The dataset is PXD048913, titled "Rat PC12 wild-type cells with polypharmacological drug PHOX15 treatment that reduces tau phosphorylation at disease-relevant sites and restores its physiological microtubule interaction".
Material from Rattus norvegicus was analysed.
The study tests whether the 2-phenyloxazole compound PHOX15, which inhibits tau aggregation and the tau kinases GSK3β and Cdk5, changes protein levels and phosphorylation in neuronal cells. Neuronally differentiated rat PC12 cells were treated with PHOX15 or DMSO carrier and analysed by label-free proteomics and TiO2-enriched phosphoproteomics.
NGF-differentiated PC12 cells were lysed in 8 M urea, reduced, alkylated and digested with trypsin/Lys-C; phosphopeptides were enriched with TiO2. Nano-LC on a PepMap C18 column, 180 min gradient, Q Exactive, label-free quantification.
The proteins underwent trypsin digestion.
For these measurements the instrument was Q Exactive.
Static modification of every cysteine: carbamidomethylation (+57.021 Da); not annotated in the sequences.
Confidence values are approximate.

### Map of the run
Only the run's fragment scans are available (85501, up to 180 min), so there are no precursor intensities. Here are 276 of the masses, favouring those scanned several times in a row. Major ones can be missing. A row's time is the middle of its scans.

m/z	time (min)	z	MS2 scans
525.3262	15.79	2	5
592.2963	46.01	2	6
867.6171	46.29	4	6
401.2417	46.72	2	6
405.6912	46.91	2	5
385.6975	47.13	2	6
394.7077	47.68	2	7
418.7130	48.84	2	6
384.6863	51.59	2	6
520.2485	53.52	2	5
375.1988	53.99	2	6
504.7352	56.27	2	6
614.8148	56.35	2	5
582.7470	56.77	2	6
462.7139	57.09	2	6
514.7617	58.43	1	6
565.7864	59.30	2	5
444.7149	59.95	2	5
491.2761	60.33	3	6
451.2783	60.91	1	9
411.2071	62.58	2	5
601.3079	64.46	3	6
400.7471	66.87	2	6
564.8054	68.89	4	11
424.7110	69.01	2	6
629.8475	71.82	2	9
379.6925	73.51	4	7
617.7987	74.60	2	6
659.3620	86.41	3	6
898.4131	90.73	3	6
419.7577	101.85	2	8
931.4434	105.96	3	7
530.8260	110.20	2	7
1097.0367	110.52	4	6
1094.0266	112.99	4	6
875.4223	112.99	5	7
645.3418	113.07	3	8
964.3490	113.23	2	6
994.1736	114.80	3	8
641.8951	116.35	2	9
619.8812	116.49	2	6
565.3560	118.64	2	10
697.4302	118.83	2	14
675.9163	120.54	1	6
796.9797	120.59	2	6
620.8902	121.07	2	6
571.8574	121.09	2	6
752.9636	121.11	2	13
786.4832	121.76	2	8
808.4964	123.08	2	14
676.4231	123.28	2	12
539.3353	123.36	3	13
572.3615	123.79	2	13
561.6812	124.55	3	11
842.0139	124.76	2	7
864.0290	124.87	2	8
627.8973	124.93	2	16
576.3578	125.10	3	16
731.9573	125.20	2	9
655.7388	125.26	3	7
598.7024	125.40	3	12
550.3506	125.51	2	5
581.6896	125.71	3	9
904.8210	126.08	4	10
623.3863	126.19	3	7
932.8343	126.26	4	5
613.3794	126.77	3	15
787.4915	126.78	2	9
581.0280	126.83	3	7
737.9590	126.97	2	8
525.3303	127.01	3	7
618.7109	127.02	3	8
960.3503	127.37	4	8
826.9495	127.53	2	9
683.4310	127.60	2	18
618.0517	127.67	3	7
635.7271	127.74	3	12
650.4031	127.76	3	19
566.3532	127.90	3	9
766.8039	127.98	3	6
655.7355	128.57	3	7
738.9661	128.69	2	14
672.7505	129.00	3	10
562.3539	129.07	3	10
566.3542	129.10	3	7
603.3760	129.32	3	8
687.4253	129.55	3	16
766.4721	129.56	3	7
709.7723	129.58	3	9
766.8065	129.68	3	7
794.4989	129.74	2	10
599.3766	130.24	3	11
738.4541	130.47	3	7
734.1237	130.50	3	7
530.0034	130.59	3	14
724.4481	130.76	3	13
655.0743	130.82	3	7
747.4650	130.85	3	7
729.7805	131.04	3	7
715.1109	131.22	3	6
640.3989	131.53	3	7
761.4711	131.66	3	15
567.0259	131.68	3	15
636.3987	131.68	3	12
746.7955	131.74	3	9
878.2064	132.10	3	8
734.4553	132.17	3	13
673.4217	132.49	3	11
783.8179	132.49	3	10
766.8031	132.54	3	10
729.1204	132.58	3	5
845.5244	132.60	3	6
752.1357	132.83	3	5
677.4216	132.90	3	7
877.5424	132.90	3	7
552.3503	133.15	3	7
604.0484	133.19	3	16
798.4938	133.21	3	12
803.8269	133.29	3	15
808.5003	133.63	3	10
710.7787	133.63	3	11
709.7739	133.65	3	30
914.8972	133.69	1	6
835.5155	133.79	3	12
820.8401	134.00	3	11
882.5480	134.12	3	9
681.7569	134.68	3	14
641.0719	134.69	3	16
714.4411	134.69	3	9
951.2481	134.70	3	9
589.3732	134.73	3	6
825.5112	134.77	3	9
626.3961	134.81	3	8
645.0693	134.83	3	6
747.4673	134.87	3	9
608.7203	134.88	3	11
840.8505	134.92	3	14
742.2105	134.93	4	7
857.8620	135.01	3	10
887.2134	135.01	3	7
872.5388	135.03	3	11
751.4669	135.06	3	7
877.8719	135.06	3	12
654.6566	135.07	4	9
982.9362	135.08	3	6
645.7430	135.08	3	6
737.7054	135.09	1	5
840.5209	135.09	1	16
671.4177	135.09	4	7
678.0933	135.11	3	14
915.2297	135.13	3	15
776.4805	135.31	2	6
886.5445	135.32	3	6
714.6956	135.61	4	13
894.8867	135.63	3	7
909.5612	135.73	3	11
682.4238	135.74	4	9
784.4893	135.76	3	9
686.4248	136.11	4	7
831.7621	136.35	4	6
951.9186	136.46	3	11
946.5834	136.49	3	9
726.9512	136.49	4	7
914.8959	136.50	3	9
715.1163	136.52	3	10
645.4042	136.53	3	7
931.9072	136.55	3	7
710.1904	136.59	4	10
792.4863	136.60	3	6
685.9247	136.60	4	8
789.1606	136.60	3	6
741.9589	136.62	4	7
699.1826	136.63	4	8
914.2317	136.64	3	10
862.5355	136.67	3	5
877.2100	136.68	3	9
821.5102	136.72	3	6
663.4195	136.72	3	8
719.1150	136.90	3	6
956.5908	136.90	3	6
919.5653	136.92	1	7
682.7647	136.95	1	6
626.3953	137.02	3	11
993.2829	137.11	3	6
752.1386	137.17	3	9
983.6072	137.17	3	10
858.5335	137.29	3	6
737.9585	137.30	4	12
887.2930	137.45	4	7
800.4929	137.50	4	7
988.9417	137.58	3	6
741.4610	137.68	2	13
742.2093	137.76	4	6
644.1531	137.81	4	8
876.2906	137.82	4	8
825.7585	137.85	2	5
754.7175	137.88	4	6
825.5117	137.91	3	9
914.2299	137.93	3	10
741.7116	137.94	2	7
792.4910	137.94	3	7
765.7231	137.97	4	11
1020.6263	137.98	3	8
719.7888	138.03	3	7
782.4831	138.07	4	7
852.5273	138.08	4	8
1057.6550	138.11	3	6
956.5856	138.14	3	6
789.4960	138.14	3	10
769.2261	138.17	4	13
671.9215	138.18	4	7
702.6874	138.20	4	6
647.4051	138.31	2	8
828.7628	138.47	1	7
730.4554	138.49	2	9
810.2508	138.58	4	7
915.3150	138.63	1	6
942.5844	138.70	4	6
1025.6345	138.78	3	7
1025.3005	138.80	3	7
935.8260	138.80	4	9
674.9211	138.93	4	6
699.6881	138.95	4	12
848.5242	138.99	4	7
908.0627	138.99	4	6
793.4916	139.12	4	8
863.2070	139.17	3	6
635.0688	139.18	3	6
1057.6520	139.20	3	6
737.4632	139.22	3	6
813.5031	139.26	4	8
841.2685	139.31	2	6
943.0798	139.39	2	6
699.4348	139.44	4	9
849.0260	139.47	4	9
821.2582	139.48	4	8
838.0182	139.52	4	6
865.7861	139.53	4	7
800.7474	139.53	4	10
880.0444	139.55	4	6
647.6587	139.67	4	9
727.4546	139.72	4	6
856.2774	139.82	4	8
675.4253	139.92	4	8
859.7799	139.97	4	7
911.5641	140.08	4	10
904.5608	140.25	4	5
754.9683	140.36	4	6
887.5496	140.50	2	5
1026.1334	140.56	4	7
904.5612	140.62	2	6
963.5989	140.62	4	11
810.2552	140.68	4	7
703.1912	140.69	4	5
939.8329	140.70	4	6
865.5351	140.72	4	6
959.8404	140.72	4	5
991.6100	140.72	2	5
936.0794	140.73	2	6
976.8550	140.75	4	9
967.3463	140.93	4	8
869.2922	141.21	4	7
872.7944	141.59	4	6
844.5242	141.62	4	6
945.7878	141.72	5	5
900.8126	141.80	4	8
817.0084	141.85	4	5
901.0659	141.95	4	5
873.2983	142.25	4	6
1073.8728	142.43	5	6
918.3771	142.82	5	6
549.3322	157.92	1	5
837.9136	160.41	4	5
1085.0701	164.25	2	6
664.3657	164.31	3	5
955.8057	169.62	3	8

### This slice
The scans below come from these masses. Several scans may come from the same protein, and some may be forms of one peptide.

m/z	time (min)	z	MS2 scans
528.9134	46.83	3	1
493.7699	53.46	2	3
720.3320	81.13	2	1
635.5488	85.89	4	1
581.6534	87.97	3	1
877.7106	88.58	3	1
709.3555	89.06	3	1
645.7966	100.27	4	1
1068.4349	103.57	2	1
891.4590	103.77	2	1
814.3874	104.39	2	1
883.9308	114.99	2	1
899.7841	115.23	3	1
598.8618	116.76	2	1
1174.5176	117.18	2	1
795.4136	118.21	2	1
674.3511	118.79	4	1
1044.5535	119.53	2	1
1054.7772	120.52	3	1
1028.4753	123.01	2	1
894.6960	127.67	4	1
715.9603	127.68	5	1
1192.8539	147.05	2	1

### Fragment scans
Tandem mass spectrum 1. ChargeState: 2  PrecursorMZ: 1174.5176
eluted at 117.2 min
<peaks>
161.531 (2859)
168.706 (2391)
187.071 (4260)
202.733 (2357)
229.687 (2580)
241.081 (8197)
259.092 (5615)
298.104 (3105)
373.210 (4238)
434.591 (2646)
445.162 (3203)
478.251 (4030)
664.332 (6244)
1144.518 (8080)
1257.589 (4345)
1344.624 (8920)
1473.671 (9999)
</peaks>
Top candidate: EEEGESTLESLSETYWETTK
ID confidence: strong, 90%
Source protein: Tripeptidyl-peptidase 2 (Tpp2, Q64560)
Peak identities:
187.07,int. EG
241.08,b2-H2O
259.09,b2
445.16,b4
478.25,y4
664.33,y5
1144.52,y9
1257.59,y10
1344.62,y11
1473.67,y12

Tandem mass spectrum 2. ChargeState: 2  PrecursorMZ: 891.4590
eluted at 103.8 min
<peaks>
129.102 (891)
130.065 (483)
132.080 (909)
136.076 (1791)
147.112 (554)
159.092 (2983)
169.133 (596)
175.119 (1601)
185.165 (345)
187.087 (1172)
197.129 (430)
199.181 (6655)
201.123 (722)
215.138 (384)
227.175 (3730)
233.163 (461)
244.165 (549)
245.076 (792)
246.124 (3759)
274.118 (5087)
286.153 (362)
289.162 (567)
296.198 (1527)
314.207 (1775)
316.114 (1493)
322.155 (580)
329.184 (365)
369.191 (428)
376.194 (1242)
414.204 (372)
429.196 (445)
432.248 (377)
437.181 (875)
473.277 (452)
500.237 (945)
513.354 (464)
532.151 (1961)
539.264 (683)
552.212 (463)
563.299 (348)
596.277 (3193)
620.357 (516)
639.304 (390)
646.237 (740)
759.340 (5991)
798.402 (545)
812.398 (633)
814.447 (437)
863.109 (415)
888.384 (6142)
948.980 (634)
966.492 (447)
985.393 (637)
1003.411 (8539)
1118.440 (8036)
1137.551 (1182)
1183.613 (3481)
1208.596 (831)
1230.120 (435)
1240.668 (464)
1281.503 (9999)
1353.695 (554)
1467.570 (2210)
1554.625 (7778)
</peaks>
Top candidate: DEALAVPTGNPLMTPQK
ID confidence: strong, 90%
Source protein: Dedicator of cytokinesis 9 (Dock9, F1LSM8)
Peak identities:
129.10,y1-H2O
147.11,y1
245.08,b2
316.11,b3
429.20,b4
473.28,y4
500.24,b5
814.45,y7
1183.61,y11
1353.70,y13

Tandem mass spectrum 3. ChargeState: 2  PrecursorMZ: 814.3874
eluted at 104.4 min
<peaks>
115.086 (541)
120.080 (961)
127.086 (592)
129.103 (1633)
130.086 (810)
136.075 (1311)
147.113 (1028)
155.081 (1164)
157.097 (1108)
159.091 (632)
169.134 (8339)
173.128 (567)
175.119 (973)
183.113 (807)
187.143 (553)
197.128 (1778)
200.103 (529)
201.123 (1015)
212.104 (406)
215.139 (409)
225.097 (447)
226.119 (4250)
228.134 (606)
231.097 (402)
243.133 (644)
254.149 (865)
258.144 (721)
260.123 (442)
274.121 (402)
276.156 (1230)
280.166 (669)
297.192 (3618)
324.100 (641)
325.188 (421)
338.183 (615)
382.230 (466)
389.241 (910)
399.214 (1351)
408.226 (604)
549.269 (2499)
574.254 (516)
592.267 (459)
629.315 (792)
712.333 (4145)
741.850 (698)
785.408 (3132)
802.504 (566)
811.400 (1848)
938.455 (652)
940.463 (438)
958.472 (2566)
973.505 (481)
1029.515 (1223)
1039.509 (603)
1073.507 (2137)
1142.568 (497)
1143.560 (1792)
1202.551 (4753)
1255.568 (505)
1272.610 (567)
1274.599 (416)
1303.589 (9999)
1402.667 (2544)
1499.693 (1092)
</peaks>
Top candidate: AGPVTEDFVYCLEK
ID confidence: very strong, 99%
Source protein: Potassium channel tetramerization domain containing 14 (Kctd14, F1M0C4)
Peak identities:
120.08,Imm-F
127.09,int. GP-CO
129.10,y1-H2O
130.09,y1-NH3
136.08,Imm-Y
147.11,y1
155.08,int. GP
169.13,int. PV-CO
173.13,int. VT-CO
183.11,int. VT-H2O
197.13,int. PV
201.12,int. VT
215.14,int. LE-CO
226.12,b3
231.10,int. TE
243.13,int. LE
254.15,int. GPV
258.14,y2-H2O
274.12,int. CL
276.16,y2
297.19,a4
324.10,int. YC
325.19,b4
389.24,y3
408.23,b5-H2O
549.27,y4
712.33,y5
741.85,y12-NH3 2+
811.40,y6
940.46,y7-H2O
958.47,y7
1073.51,y8
1202.55,y9
1303.59,y10
1402.67,y11
1499.69,y12

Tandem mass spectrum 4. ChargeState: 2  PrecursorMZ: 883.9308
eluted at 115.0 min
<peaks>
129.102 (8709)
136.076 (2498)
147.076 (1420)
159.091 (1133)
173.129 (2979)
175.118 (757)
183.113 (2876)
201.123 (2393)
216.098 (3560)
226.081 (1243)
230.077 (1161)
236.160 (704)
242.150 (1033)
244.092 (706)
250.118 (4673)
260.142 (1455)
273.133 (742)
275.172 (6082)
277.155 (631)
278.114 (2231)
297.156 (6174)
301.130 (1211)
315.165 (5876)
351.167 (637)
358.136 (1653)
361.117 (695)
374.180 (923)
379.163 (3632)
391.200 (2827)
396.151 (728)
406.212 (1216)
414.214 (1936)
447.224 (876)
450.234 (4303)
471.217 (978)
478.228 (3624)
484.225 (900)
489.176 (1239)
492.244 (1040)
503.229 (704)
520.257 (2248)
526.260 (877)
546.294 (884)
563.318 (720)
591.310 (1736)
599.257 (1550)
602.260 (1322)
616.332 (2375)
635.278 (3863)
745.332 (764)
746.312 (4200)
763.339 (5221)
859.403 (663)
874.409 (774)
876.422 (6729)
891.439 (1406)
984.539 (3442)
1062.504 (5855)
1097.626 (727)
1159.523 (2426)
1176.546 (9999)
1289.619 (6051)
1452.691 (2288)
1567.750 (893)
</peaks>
Top candidate: VTNYLNWIQDNMKQ
ID confidence: very strong, 99%
Source protein: Tissue-type plasminogen activator (Plat, P19637)
Peak identities:
136.08,Imm-Y
147.08,y1
159.09,Imm-W
173.13,a2
183.11,b2-H2O
201.12,b2
216.10,int. TN
230.08,int. DN
242.15,int. IQ
244.09,int. QD
250.12,int. NY-CO
260.14,int. MK
273.13,int. NW-CO
275.17,y2
277.16,int. YL
278.11,int. NY
297.16,b3-H2O
301.13,int. NW
315.17,b3
358.14,int. QDN
361.12,int. DNM
379.16,int. TNY
391.20,int. NYL
406.21,y3
414.21,int. LNW
450.23,a4
471.22,int. IQDN
478.23,b4
489.18,int. QDNM
492.24,int. TNYL
503.23,y4-NH3
520.26,y4
563.32,a5
591.31,b5
635.28,y5
745.33,y6-H2O
746.31,y6-NH3
763.34,y6
859.40,y7-NH3
874.41,b7-NH3
876.42,y7
891.44,b7
1062.50,y8
1159.52,y9-NH3
1176.55,y9
1289.62,y10
1452.69,y11

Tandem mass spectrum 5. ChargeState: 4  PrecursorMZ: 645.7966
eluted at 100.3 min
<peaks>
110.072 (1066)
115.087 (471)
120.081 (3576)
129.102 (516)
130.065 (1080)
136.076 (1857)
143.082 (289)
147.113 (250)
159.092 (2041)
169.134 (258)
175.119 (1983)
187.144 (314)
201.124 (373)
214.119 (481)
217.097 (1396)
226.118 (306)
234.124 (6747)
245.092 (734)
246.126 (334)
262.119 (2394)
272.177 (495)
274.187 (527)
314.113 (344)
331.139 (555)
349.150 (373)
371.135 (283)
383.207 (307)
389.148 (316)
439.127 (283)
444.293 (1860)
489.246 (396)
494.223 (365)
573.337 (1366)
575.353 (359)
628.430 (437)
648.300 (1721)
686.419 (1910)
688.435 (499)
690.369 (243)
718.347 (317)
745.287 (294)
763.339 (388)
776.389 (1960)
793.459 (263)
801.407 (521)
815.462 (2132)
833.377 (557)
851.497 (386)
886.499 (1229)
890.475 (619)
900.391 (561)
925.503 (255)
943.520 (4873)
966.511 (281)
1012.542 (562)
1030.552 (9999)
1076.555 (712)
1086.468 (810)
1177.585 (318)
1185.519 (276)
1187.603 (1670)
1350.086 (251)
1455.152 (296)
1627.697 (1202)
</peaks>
Top candidate: KYSDPGPVYDCLVWHDGETWR
ID confidence: strong, 90%
Source protein: Tripeptidyl-peptidase 2 (Tpp2, Q64560)
Peak identities:
110.07,Imm-H
136.08,Imm-Y
159.09,Imm-W
175.12,y1
494.22,b4
648.30,b6
763.34,y6
900.39,y7
1086.47,y8
Probable co-eluting peptide: NFSGAELEGLVR, 2+, precursor 646.34. Ions: b2 262.12, y2 274.19, b3 349.15, y4 444.29, y5 573.34, y6 686.42, y7 815.46, y8 886.50, y9 943.52, y10 1030.55

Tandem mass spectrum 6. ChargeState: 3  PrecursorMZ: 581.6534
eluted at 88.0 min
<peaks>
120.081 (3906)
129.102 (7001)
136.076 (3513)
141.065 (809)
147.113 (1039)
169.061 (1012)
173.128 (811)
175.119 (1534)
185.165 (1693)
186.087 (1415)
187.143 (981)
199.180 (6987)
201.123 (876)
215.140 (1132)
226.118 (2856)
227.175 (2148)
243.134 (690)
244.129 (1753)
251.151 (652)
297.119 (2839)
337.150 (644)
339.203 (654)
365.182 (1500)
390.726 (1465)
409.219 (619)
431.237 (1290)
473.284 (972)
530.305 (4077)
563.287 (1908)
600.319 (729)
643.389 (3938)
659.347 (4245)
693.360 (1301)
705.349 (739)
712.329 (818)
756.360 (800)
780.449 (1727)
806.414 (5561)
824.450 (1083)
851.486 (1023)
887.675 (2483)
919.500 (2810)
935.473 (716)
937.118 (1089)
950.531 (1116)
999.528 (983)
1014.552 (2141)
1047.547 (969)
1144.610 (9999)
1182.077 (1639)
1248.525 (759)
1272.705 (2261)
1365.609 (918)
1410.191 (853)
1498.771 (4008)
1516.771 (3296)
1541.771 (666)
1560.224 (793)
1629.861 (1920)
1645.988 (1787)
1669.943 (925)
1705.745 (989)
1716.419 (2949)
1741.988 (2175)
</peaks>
Top candidate: LLEDKPQIFGEQVAR
ID confidence: very strong, 98%
Source protein: Potassium channel tetramerization domain containing 14 (Kctd14, F1M0C4)
Peak identities:
120.08,Imm-F
175.12,y1
199.18,a2
215.14,int. LE-CO
226.12,int. PQ
227.18,b2
243.13,int. LE
244.13,int. DK
339.20,int. PQI
473.28,y4
659.35,y6
806.41,y7
824.45,b7
919.50,y8
1144.61,y10
1272.71,y11
1498.77,y13-H2O
1516.77,y13
1629.86,y14
Probable co-eluting peptide: QGQLVEHDQLRDEQDVYAHLVQQR, 5+, precursor 581.69. Ions: b2 186.09, y3 431.24, y4 530.31, y5 643.39, y6 780.45, y7 851.49, y8 1014.55

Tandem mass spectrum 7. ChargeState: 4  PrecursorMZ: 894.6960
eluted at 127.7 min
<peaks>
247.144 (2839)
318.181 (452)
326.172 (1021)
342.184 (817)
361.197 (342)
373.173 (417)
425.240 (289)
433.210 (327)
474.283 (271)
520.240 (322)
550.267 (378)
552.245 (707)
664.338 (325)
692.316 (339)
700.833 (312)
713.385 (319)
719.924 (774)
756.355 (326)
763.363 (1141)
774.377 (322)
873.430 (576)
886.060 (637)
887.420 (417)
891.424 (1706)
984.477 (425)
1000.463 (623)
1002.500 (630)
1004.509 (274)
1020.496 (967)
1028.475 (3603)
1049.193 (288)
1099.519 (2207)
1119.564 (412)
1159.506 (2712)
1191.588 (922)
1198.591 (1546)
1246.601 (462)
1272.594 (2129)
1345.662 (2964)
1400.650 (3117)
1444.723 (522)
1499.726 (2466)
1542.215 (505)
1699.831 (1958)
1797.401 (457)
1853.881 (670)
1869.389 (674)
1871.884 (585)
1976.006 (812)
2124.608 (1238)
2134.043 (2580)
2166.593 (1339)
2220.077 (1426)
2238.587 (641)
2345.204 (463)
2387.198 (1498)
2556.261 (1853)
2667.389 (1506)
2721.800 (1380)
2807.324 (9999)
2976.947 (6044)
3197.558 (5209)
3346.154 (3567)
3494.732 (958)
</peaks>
Top candidate: FVADSKDKEPEVVFIGDSLVQLMHQCEIWR
ID confidence: very strong, 99%
Source protein: Platelet-activating factor acetylhydrolase IB subunit alpha1 (Pafah1b3, O35263)
Peak identities:
247.14,b2
318.18,b3
326.17,int. PEV
361.20,y2
373.17,b7-H2O 2+
425.24,int. PEVV
433.21,b4
474.28,y3
520.24,b5
550.27,b10-H2O 2+
664.34,b12-H2O 2+
692.32,y10-NH3 2+
700.83,y10 2+
763.36,b7
891.42,y6
984.48,y16-NH3 2+
1002.50,b9-H2O
1020.50,b9
1028.48,y7
1159.51,y8
1246.60,b11
1272.59,y9
1345.66,b12
1400.65,y10
1444.72,b13
1499.73,y11
1699.83,y13
1853.88,y15-H2O
1871.88,y15
2556.26,y21
2667.39,b24-H2O
3197.56,b28-H2O

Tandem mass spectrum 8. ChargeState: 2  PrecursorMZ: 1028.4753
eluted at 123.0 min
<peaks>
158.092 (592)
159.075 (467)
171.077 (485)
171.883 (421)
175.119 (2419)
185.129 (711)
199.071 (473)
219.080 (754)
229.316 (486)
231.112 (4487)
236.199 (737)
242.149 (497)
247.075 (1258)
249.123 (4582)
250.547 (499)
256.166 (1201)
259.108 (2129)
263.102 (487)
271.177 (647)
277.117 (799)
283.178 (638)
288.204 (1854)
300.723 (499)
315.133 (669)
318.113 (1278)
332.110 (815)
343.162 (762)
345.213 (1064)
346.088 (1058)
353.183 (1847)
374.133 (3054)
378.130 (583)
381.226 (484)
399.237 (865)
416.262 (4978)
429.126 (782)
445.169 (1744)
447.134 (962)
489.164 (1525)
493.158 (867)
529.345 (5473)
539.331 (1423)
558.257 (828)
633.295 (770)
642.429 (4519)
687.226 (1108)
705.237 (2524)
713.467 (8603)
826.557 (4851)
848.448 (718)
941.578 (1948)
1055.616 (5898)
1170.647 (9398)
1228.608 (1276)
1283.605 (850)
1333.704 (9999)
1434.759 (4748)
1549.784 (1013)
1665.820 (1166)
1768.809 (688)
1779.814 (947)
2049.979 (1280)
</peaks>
Top candidate: EFDDDTYDNDIALLQLR
ID confidence: very strong, 99%
Source protein: Tissue-type plasminogen activator (Plat, P19637)
Peak identities:
158.09,y1-NH3
175.12,y1
185.13,int. IA
242.15,int. LQ
249.12,a2
259.11,b2-H2O
263.10,int. FD
271.18,y2-NH3
277.12,b2
288.20,y2
332.11,int. DDT
343.16,int. NDI
346.09,int. DDD
374.13,b3-H2O
378.13,int. FDD
399.24,y3-NH3
416.26,y3
447.13,int. DDDT
489.16,b4-H2O
493.16,int. FDDD
529.35,y4
642.43,y5
705.24,b6-H2O
713.47,y6
826.56,y7
941.58,y8
1055.62,y9
1170.65,y10
1333.70,y11
1434.76,y12
1549.78,y13

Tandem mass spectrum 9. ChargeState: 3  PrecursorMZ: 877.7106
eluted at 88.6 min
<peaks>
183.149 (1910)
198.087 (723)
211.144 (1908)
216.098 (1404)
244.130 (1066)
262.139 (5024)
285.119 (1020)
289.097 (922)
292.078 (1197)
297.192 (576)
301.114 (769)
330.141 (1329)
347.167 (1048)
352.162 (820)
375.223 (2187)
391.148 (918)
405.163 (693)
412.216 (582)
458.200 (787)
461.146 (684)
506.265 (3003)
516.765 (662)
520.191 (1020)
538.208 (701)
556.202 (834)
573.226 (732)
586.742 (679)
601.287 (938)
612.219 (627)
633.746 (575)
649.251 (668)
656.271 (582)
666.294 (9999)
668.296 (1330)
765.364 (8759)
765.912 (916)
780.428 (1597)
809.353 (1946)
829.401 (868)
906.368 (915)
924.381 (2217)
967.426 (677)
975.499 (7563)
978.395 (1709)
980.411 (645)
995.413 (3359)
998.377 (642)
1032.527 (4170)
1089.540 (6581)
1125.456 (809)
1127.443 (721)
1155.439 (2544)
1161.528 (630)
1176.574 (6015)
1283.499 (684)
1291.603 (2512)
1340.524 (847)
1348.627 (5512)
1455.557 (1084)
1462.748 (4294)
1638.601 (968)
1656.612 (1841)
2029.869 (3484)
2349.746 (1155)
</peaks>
Top candidate: TGGNQDVHDACQGDSGGPLVCMIDK
ID confidence: very strong, 99%
Source protein: Tissue-type plasminogen activator (Plat, P19637)
Peak identities:
183.15,int. PL-CO
198.09,b3-H2O
211.14,int. PL
216.10,b3
244.13,y2-H2O
262.14,y2
289.10,int. CQ
292.08,int. CM
301.11,int. QGD
330.14,b4
352.16,int. DVH
375.22,y3
391.15,int. VCM
405.16,int. CMI
458.20,b5
461.15,int. CQGD
506.27,y4
516.77,y9 2+
520.19,int. CMID
556.20,b6-NH3
573.23,b6
601.29,int. PLVCM
633.75,b12-NH3 2+
666.29,y5
765.36,y6
809.35,b8
906.37,b9-H2O
924.38,b9
967.43,a10
975.50,y8
978.40,b10-NH3
980.41,y18 2+
995.41,b10
1032.53,y9
1089.54,y10
1155.44,b11
1176.57,y11
1283.50,b12
1291.60,y12
1340.52,b13
1348.63,y13
1455.56,b14
1638.60,b17-H2O
1656.61,b17

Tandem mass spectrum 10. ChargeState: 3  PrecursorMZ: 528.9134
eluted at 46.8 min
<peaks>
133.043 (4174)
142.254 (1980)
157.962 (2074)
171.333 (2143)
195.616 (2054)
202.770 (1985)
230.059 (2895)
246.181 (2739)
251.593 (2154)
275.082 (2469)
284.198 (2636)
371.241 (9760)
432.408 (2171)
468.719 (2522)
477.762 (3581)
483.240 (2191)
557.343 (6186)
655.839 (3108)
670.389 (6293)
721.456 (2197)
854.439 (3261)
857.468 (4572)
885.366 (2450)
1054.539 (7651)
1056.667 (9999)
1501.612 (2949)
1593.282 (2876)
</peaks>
Top candidate: CNSGLAQCHSVPVR
ID confidence: strong, 90%
Source protein: Tissue-type plasminogen activator (Plat, P19637)
Peak identities:
133.04,a1
275.08,b2
371.24,y3
483.24,y8-NH3 2+
557.34,y5
655.84,y12 2+
854.44,y7

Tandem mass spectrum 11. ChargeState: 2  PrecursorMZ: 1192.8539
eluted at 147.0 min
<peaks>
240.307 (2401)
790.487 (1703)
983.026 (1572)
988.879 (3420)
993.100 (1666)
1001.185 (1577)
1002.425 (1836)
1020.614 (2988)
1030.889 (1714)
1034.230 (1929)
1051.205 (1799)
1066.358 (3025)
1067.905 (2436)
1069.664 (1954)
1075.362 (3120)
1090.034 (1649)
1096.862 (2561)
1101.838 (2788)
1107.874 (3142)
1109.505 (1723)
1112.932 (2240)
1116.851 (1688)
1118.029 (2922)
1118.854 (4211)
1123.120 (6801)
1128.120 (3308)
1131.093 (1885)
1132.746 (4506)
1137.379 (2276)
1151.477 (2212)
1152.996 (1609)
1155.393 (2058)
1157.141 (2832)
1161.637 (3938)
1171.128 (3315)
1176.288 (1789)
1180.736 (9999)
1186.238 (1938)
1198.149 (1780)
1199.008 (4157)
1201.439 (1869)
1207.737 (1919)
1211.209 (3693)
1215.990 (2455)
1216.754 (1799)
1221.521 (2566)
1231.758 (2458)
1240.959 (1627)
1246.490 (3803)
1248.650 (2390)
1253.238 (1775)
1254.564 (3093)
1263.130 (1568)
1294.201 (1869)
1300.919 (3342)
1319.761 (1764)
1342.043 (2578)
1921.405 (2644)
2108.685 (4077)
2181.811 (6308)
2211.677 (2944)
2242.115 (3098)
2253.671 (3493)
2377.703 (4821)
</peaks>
Top candidate: unassigned

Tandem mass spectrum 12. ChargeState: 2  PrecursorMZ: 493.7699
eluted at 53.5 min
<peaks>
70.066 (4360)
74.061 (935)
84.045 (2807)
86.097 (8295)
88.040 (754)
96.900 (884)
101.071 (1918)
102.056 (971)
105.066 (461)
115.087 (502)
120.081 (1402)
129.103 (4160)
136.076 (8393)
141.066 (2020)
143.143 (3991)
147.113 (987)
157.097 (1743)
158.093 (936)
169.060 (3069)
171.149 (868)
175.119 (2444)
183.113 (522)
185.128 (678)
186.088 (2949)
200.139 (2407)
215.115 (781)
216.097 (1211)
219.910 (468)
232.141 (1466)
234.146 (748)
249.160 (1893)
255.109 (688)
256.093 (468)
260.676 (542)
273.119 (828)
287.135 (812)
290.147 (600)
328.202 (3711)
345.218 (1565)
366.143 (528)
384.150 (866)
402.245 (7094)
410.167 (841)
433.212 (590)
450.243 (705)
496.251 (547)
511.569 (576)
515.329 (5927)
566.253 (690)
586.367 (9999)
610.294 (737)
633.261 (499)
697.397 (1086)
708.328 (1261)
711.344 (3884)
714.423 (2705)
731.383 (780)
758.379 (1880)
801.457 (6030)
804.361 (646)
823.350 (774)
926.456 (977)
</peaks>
Top candidate: ANSQALGLGR
ID confidence: strong, 90%
Source protein: Tissue-type plasminogen activator (Plat, P19637)
Peak identities:
84.05,Imm-Q-NH3
86.10,Imm-L/I
101.07,Imm-Q
158.09,a2
169.06,b2-NH3
175.12,y1
185.13,int. AL
186.09,b2
215.12,y2-NH3
216.10,int. SQ
232.14,y2
255.11,b3-H2O
256.09,b3-NH3
273.12,b3
287.14,int. SQA
384.15,b4-NH3
402.25,y4
515.33,y5
586.37,y6
697.40,y7-NH3
714.42,y7
801.46,y8

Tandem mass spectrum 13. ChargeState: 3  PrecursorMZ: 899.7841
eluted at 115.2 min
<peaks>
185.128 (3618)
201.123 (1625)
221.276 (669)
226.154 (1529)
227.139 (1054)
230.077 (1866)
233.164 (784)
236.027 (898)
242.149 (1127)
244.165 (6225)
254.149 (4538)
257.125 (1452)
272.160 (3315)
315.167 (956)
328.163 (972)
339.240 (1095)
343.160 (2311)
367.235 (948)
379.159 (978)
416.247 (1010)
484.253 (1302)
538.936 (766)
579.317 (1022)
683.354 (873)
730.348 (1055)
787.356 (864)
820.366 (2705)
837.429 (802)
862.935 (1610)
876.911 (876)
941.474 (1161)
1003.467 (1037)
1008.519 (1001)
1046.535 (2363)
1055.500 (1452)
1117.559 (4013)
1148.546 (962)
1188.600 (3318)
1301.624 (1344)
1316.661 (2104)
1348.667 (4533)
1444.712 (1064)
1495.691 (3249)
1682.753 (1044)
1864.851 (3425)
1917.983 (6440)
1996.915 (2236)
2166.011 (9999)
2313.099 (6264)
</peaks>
Top candidate: LASLFGLDQASVGHGNEFFQYTAPK
ID confidence: strong, 90%
Source protein: peptidylprolyl isomerase (Fkbp15, A0A8I6A7U0)
Peak identities:
185.13,b2
201.12,int. SL
226.15,y2-H2O
227.14,y2-NH3
244.17,y2
254.15,b3-H2O
272.16,b3
315.17,int. ASVG
367.24,b4-H2O
416.25,y4
579.32,y5
837.43,y7-NH3
876.91,y16 2+
1148.55,y21-NH3 2+
1301.62,y11
1495.69,y13
2166.01,y20
2313.10,y21

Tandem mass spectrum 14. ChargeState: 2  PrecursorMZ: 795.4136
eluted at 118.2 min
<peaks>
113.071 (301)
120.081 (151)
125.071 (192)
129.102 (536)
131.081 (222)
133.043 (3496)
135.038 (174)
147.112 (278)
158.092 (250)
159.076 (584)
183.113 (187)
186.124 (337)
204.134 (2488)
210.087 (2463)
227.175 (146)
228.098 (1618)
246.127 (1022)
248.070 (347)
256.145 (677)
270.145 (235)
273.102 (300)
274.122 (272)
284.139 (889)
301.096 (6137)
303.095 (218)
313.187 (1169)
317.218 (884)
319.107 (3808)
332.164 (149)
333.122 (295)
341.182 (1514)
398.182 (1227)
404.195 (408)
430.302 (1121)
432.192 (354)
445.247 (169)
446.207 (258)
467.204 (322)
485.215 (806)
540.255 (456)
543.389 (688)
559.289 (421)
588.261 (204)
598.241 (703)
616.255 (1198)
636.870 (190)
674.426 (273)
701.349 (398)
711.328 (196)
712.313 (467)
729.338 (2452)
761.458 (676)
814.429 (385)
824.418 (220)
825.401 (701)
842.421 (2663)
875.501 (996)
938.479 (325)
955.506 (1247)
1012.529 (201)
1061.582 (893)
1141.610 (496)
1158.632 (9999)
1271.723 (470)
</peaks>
Top candidate: ASCLPWNSMILIGK
ID confidence: very strong, 99%
Source protein: Tissue-type plasminogen activator (Plat, P19637)
Peak identities:
129.10,y1-H2O
131.08,a2
133.04,Imm-C(cam)
147.11,y1
159.08,b2
186.12,y2-H2O
204.13,y2
227.18,int. IL
246.13,int. CL-CO
248.07,int. SC
256.15,int. PW-CO
274.12,int. CL
284.14,int. PW
301.10,b3-H2O
317.22,y3
319.11,b3
332.16,int. SMI
333.12,int. NSM
398.18,int. PWN
404.20,a4
430.30,y4
432.19,b4
445.25,int. SMIL
446.21,int. NSMI
485.22,int. PWNS
543.39,y5
616.26,int. PWNSM
674.43,y6
729.34,int. PWNSMI
761.46,y7
875.50,y8
1061.58,y9
1141.61,y10-NH3
1158.63,y10
1271.72,y11

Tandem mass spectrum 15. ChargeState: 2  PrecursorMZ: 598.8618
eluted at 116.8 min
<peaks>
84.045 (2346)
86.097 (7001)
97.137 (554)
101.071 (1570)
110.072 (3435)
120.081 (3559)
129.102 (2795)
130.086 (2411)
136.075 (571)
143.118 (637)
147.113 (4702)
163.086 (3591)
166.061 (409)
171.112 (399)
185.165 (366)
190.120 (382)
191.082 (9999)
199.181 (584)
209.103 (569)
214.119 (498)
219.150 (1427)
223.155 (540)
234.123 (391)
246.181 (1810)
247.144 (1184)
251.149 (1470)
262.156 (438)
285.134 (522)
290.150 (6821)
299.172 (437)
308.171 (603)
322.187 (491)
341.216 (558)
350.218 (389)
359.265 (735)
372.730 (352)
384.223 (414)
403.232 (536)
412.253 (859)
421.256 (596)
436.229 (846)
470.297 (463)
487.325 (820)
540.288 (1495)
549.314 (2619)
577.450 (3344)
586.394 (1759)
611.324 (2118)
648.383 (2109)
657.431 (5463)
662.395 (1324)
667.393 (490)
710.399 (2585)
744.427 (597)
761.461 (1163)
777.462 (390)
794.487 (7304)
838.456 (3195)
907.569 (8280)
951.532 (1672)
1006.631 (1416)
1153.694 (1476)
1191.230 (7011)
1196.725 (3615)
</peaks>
Top candidate: (carb)-FVLHAVQLVK
ID confidence: strong, 90%
Source protein: Tripeptidyl-peptidase 2 (Tpp2, Q64560)
Peak identities:
84.05,Imm-Q-NH3
86.10,Imm-L/I
101.07,Imm-Q
110.07,Imm-H
120.08,Imm-F
129.10,y1-H2O
130.09,y1-NH3
143.12,int. AV-CO
147.11,y1
163.09,a1
171.11,int. AV
191.08,b1
209.10,int. HA
223.16,int. LH-CO
246.18,y2
251.15,int. LH
262.16,a2
290.15,b2
299.17,int. AVQ
308.17,int. HAV
322.19,int. LHA
341.22,int. VQL
350.22,int. VLH
359.27,y3
403.23,b3
412.25,int. AVQL
421.26,int. VLHA
436.23,int. HAVQ
470.30,y4-NH3
487.33,y4
540.29,b4
586.39,y5
611.32,b5
657.43,y6
710.40,b6
777.46,y7-NH3
794.49,y7
838.46,b7
907.57,y8
951.53,b8
1006.63,y9

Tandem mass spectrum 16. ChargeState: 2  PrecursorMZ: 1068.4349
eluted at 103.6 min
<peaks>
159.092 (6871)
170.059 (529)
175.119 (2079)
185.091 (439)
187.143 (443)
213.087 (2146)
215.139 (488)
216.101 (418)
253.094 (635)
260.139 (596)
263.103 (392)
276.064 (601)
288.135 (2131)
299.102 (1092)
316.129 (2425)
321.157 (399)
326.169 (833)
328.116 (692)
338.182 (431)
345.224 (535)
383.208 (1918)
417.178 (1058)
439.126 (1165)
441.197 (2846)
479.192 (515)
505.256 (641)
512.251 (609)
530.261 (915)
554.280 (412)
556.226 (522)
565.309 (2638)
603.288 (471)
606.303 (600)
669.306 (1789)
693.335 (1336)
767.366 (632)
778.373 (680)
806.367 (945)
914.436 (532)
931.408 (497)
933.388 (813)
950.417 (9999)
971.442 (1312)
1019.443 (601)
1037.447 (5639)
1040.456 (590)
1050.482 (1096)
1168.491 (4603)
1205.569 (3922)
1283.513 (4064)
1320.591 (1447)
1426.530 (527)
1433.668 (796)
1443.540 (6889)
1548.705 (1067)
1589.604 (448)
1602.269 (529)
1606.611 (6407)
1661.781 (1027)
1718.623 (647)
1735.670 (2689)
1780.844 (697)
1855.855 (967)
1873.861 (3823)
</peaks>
Top candidate: LTWEYCDMSPCSTCGLR
ID confidence: very strong, 99%
Source protein: Tissue-type plasminogen activator (Plat, P19637)
Peak identities:
159.09,Imm-W
175.12,y1
185.09,int. SP
187.14,a2
215.14,b2
260.14,int. TW-CO
276.06,int. CD
288.14,int. TW
316.13,int. WE
345.22,y3
383.21,b3-H2O
417.18,int. TWE
439.13,int. YCD
479.19,int. WEY
505.26,y4
512.25,b4-H2O
530.26,b4
606.30,y5
933.39,y8-NH3
950.42,y8
1019.44,y9-H2O
1037.45,y9
1168.49,y10
1283.51,b10
1426.53,y12-NH3
1443.54,b11
1606.61,y13
1718.62,y14-NH3
1735.67,y14
Probable co-eluting peptide: FDPDLDLDHPGFSDQVYR, 2+, precursor 1068.49. Ions: b2 263.10, y2 338.18, y4 565.31, y6 767.37, y7 914.44, b8 931.41, y10 1205.57, y11 1320.59, y13 1548.71, y16 1873.86

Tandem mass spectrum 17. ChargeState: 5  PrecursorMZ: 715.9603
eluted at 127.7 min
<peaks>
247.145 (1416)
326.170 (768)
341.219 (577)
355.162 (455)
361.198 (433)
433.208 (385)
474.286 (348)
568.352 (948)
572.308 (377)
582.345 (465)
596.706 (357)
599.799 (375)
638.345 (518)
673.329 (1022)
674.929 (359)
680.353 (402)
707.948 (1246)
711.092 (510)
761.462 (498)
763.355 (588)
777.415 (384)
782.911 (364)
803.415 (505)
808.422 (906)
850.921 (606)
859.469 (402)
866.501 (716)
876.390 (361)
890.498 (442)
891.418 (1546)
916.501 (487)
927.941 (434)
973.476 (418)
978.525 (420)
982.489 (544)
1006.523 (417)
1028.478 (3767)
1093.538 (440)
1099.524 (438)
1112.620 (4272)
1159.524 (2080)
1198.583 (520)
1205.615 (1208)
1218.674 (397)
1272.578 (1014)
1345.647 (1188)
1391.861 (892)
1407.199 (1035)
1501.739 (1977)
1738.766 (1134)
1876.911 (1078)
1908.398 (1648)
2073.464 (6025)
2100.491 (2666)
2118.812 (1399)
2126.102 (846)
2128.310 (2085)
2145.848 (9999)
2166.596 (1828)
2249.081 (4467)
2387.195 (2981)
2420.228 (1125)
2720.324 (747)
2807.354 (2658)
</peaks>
Same neutral mass as scan 7, at another charge and at about the same time. Recurring here: scan 7's b7, b12, y2, y3, y6, y7, y8 and y9.
Top candidate: FVADSKDKEPEVVFIGDSLVQLMHQCEIWR
ID confidence: strong, 90%
Source protein: Platelet-activating factor acetylhydrolase IB subunit alpha1 (Pafah1b3, O35263)
Peak identities:
247.15,b2
326.17,int. PEV
341.22,int. LVQ
361.20,y2
433.21,b4
474.29,y3
572.31,int. PEVVF
673.33,b12 2+
763.36,b7
891.42,y6
927.94,y15-NH3 2+
973.48,b18-H2O 2+
982.49,b18 2+
1028.48,y7
1099.52,b10-H2O
1159.52,y8
1272.58,y9
1345.65,b12
1407.20,b25 2+
1876.91,b17

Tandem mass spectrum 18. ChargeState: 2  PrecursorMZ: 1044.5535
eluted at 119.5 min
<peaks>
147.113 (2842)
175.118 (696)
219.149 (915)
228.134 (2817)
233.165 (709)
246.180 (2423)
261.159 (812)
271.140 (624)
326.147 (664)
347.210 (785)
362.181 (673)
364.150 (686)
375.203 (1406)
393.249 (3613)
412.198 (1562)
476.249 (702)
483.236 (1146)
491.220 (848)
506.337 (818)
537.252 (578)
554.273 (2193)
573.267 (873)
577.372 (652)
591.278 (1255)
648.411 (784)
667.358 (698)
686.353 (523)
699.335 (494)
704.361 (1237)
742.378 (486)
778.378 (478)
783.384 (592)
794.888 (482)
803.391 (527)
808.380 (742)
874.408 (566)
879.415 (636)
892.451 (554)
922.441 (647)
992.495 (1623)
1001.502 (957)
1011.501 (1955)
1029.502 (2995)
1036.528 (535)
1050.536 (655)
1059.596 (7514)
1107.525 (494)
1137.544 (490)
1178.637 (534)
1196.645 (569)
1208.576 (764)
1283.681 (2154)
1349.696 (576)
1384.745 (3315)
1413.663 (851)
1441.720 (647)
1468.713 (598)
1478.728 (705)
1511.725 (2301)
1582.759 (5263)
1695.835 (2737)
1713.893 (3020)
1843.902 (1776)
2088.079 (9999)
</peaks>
Top candidate: GGLFTDITSHPWQAAIFVK
ID confidence: very strong, 99%
Source protein: Tissue-type plasminogen activator (Plat, P19637)
Peak identities:
147.11,y1
228.13,b3
233.17,int. LF-CO
246.18,y2
261.16,int. LF
271.14,int. QAA
326.15,int. TSH
347.21,a4
364.15,int. FTD
375.20,b4
393.25,y3
412.20,int. PWQ
476.25,b5
483.24,int. PWQA
506.34,y4
554.27,int. PWQAA
573.27,b6-H2O
577.37,y5
591.28,b6
648.41,y6
667.36,int. PWQAAI
686.35,b7-H2O
704.36,b7
783.38,b15-NH3 2+
892.45,b9
1001.50,a10
1011.50,b10-H2O
1029.50,b10
1059.60,y9
1196.65,y10
1283.68,y11
1384.75,y12
1511.73,b14
1582.76,b15
1695.84,b16
1713.89,y15
2088.08,precursor

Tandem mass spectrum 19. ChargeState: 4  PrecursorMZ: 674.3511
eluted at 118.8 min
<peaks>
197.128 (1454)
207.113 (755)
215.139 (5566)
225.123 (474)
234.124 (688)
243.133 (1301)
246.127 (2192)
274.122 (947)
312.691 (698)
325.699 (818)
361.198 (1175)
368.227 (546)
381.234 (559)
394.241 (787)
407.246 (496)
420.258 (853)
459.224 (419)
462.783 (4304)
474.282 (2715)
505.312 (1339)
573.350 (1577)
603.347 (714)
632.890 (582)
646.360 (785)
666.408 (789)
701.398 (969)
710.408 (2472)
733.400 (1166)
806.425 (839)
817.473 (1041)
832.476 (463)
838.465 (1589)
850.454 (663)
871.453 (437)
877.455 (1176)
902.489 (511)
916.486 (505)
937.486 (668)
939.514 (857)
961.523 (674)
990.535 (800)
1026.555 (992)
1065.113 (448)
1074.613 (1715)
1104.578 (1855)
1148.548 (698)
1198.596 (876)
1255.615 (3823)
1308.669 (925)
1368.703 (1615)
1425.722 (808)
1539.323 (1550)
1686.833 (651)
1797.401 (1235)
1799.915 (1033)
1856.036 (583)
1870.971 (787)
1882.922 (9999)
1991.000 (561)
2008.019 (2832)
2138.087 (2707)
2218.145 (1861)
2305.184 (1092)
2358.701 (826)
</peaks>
Top candidate: ELFSPLHALNFGIGGDSTQHVLWR
ID confidence: very strong, 99%
Source protein: Platelet-activating factor acetylhydrolase IB subunit alpha1 (Pafah1b3, O35263)
Peak identities:
215.14,a2
225.12,b2-H2O
243.13,b2
361.20,y2
459.22,b4-H2O
474.28,y3
573.35,y4
710.41,y5
806.43,b7-H2O
838.47,y6
877.46,b8-H2O
939.51,y7
990.54,b9-H2O
1026.56,y8
1104.58,b10-H2O
1198.60,y10
1255.62,y11
1308.67,b12-H2O
1368.70,y12
1425.72,y13
1686.83,y15
1799.92,y16
1991.00,y18-NH3
2008.02,y18
2218.15,y20
2305.18,y21

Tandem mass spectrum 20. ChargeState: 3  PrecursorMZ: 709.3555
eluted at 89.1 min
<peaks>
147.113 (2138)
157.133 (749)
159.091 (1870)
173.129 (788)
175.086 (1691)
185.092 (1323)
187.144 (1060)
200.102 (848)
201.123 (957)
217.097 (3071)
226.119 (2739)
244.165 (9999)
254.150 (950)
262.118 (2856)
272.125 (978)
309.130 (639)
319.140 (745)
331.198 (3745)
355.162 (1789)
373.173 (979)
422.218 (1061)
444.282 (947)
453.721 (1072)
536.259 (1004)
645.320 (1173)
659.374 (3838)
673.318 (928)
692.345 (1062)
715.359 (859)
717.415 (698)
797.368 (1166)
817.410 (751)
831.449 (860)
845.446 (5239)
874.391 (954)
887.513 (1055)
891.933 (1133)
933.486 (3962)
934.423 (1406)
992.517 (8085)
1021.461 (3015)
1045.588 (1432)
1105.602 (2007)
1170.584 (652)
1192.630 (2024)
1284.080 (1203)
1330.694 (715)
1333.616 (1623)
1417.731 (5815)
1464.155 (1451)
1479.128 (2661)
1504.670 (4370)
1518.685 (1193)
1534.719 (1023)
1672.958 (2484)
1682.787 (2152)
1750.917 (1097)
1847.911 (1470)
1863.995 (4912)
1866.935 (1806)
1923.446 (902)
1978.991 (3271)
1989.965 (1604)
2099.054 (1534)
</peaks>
Top candidate: FNGGGHINHSIFWTNLSPK
ID confidence: very strong, 99%
Source protein: Superoxide dismutase [Mn], mitochondrial (Sod2, P07895)
Peak identities:
147.11,y1
159.09,Imm-W
173.13,int. SI-CO
185.09,int. SP
201.12,int. SI
244.17,y2
262.12,b2
309.13,int. GGGH
319.14,b3
331.20,y3
422.22,int. GHIN
444.28,y4
659.37,y6
797.37,b8
845.45,y7
934.42,b9
992.52,y8
1021.46,b10
1105.60,y9
1192.63,y10
1682.79,b15
1750.92,y15
1847.91,y17-NH3
1978.99,y18
Probable co-eluting peptide: GDVTITNDGATILK, 2+, precursor 709.38. Ions: b3 272.13, b4 373.17, y7 717.42, y10 1045.59

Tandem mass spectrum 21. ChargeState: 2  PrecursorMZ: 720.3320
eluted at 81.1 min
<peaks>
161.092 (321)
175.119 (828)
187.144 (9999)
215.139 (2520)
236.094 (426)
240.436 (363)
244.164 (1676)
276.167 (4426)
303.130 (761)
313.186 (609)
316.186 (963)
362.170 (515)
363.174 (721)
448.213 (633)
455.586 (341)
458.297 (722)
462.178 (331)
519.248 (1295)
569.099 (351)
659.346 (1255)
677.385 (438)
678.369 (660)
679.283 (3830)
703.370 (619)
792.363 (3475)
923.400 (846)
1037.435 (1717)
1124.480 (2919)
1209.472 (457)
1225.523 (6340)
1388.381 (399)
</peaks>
Top candidate: TITSNMLCAGDTR
ID confidence: very strong, 99%
Source protein: Tissue-type plasminogen activator (Plat, P19637)
Peak identities:
175.12,y1
187.14,a2
215.14,b2
276.17,y2
303.13,int. TSN
316.19,b3
448.21,y4
519.25,y5
679.28,y6
792.36,y7
923.40,y8
1037.44,y9
1124.48,y10
1225.52,y11

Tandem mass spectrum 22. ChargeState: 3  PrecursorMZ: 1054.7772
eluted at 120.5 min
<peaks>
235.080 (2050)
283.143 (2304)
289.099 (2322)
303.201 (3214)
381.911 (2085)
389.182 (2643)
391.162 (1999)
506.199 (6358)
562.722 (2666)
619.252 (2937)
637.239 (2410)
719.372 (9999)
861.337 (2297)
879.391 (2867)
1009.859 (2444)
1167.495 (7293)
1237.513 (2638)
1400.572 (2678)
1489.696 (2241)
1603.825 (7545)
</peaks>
Top candidate: CFNGGTCQQALYFSDFVCQCPDGFVGK
ID confidence: strong, 90%
Source protein: Tissue-type plasminogen activator (Plat, P19637)
Peak identities:
289.10,int. CQ
303.20,y3
637.24,b6
719.37,y7
879.39,y8
1167.50,y10
1237.51,b11
1400.57,b12

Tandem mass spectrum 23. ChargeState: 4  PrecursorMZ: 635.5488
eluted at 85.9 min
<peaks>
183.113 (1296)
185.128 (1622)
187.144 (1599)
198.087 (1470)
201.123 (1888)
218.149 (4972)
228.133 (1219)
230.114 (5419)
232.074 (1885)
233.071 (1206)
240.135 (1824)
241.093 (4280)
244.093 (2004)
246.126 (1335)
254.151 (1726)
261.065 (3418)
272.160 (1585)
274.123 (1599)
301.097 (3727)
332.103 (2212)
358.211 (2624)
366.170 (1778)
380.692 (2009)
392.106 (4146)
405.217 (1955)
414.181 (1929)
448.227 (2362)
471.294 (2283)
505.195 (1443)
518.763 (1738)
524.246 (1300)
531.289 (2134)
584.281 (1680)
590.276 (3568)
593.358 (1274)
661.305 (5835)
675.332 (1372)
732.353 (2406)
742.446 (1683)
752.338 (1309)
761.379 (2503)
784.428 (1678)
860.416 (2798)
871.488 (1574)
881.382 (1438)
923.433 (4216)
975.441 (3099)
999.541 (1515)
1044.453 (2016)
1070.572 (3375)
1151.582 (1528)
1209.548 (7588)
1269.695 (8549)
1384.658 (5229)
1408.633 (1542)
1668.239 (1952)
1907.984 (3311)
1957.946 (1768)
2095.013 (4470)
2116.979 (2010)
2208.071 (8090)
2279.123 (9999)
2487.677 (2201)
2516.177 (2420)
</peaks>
Top candidate: (carb)-GCALADHLLHAQPHDGAAAGDAEAK
ID confidence: moderate, 80%
Other contenders: other - very weak, 20%
Source protein: Tripeptidyl-peptidase 2 (Tpp2, Q64560), if the peptide is right
Peak identities:
201.12,y2-NH3
218.15,y2
233.07,a2
244.09,int. DGA
261.07,b2
332.10,b3
590.28,y6
661.31,y7
675.33,y20 3+
732.35,y8
860.42,y10
881.38,b8
975.44,y11
1209.55,y13
1408.63,y15
2095.01,y21
2208.07,y22
2279.12,y23

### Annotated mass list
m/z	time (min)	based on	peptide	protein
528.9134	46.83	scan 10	CNSGLAQCHSVPVR	Plat
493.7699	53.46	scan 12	ANSQALGLGR	Plat
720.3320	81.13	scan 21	TITSNMLCAGDTR	Plat
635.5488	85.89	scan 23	(carb)-GCALADHLLHAQPHDGAAAGDAEAK (uncertain)	Tpp2, if the peptide is right
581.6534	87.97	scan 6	LLEDKPQIFGEQVAR	Kctd14
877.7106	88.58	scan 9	TGGNQDVHDACQGDSGGPLVCMIDK	Plat
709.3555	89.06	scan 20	FNGGGHINHSIFWTNLSPK	Sod2
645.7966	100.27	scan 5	KYSDPGPVYDCLVWHDGETWR	Tpp2
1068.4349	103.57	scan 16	LTWEYCDMSPCSTCGLR	Plat
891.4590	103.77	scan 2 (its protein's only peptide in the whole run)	DEALAVPTGNPLMTPQK	Dock9 (rests on one peptide)
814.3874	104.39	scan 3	AGPVTEDFVYCLEK	Kctd14
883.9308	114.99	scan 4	VTNYLNWIQDNMKQ	Plat
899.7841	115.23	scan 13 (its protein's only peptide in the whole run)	LASLFGLDQASVGHGNEFFQYTAPK	Fkbp15 (rests on one peptide)
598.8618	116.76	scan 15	(carb)-FVLHAVQLVK	Tpp2
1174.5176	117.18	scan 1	EEEGESTLESLSETYWETTK	Tpp2
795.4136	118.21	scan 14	ASCLPWNSMILIGK	Plat
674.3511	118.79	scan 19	ELFSPLHALNFGIGGDSTQHVLWR	Pafah1b3
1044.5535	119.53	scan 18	GGLFTDITSHPWQAAIFVK	Plat
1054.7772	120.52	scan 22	CFNGGTCQQALYFSDFVCQCPDGFVGK	Plat
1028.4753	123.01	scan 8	EFDDDTYDNDIALLQLR	Plat
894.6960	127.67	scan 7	FVADSKDKEPEVVFIGDSLVQLMHQCEIWR	Pafah1b3
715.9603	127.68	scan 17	FVADSKDKEPEVVFIGDSLVQLMHQCEIWR	Pafah1b3
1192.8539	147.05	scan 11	unknown	-

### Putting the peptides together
- Scans 1, 5 and 15: 3 peptides of Tripeptidyl-peptidase 2 (Tpp2, Q64560). These scans cover residues 187-207, 688-697 and 1153-1172 of its 1249 residues. Scan 23 may belong here too.
- Scans 3 and 6: 2 peptides of Potassium channel tetramerization domain containing 14 (Kctd14, F1M0C4). These scans cover residues 159-173 and 242-255 of its 287 residues.
- Scans 4, 8, 9, 10, 12, 14, 16, 18, 21 and 22: 10 peptides of Tissue-type plasminogen activator (Plat, P19637). These scans cover residues 68-81, 88-114, 232-245, 252-261, 284-300, 311-329, 395-411, 483-520 and 546-559 of its 559 residues.
- Scans 7, 17 and 19: 2 peptides of Platelet-activating factor acetylhydrolase IB subunit alpha1 (Pafah1b3, O35263). These scans cover residues 31-84 of its 232 residues.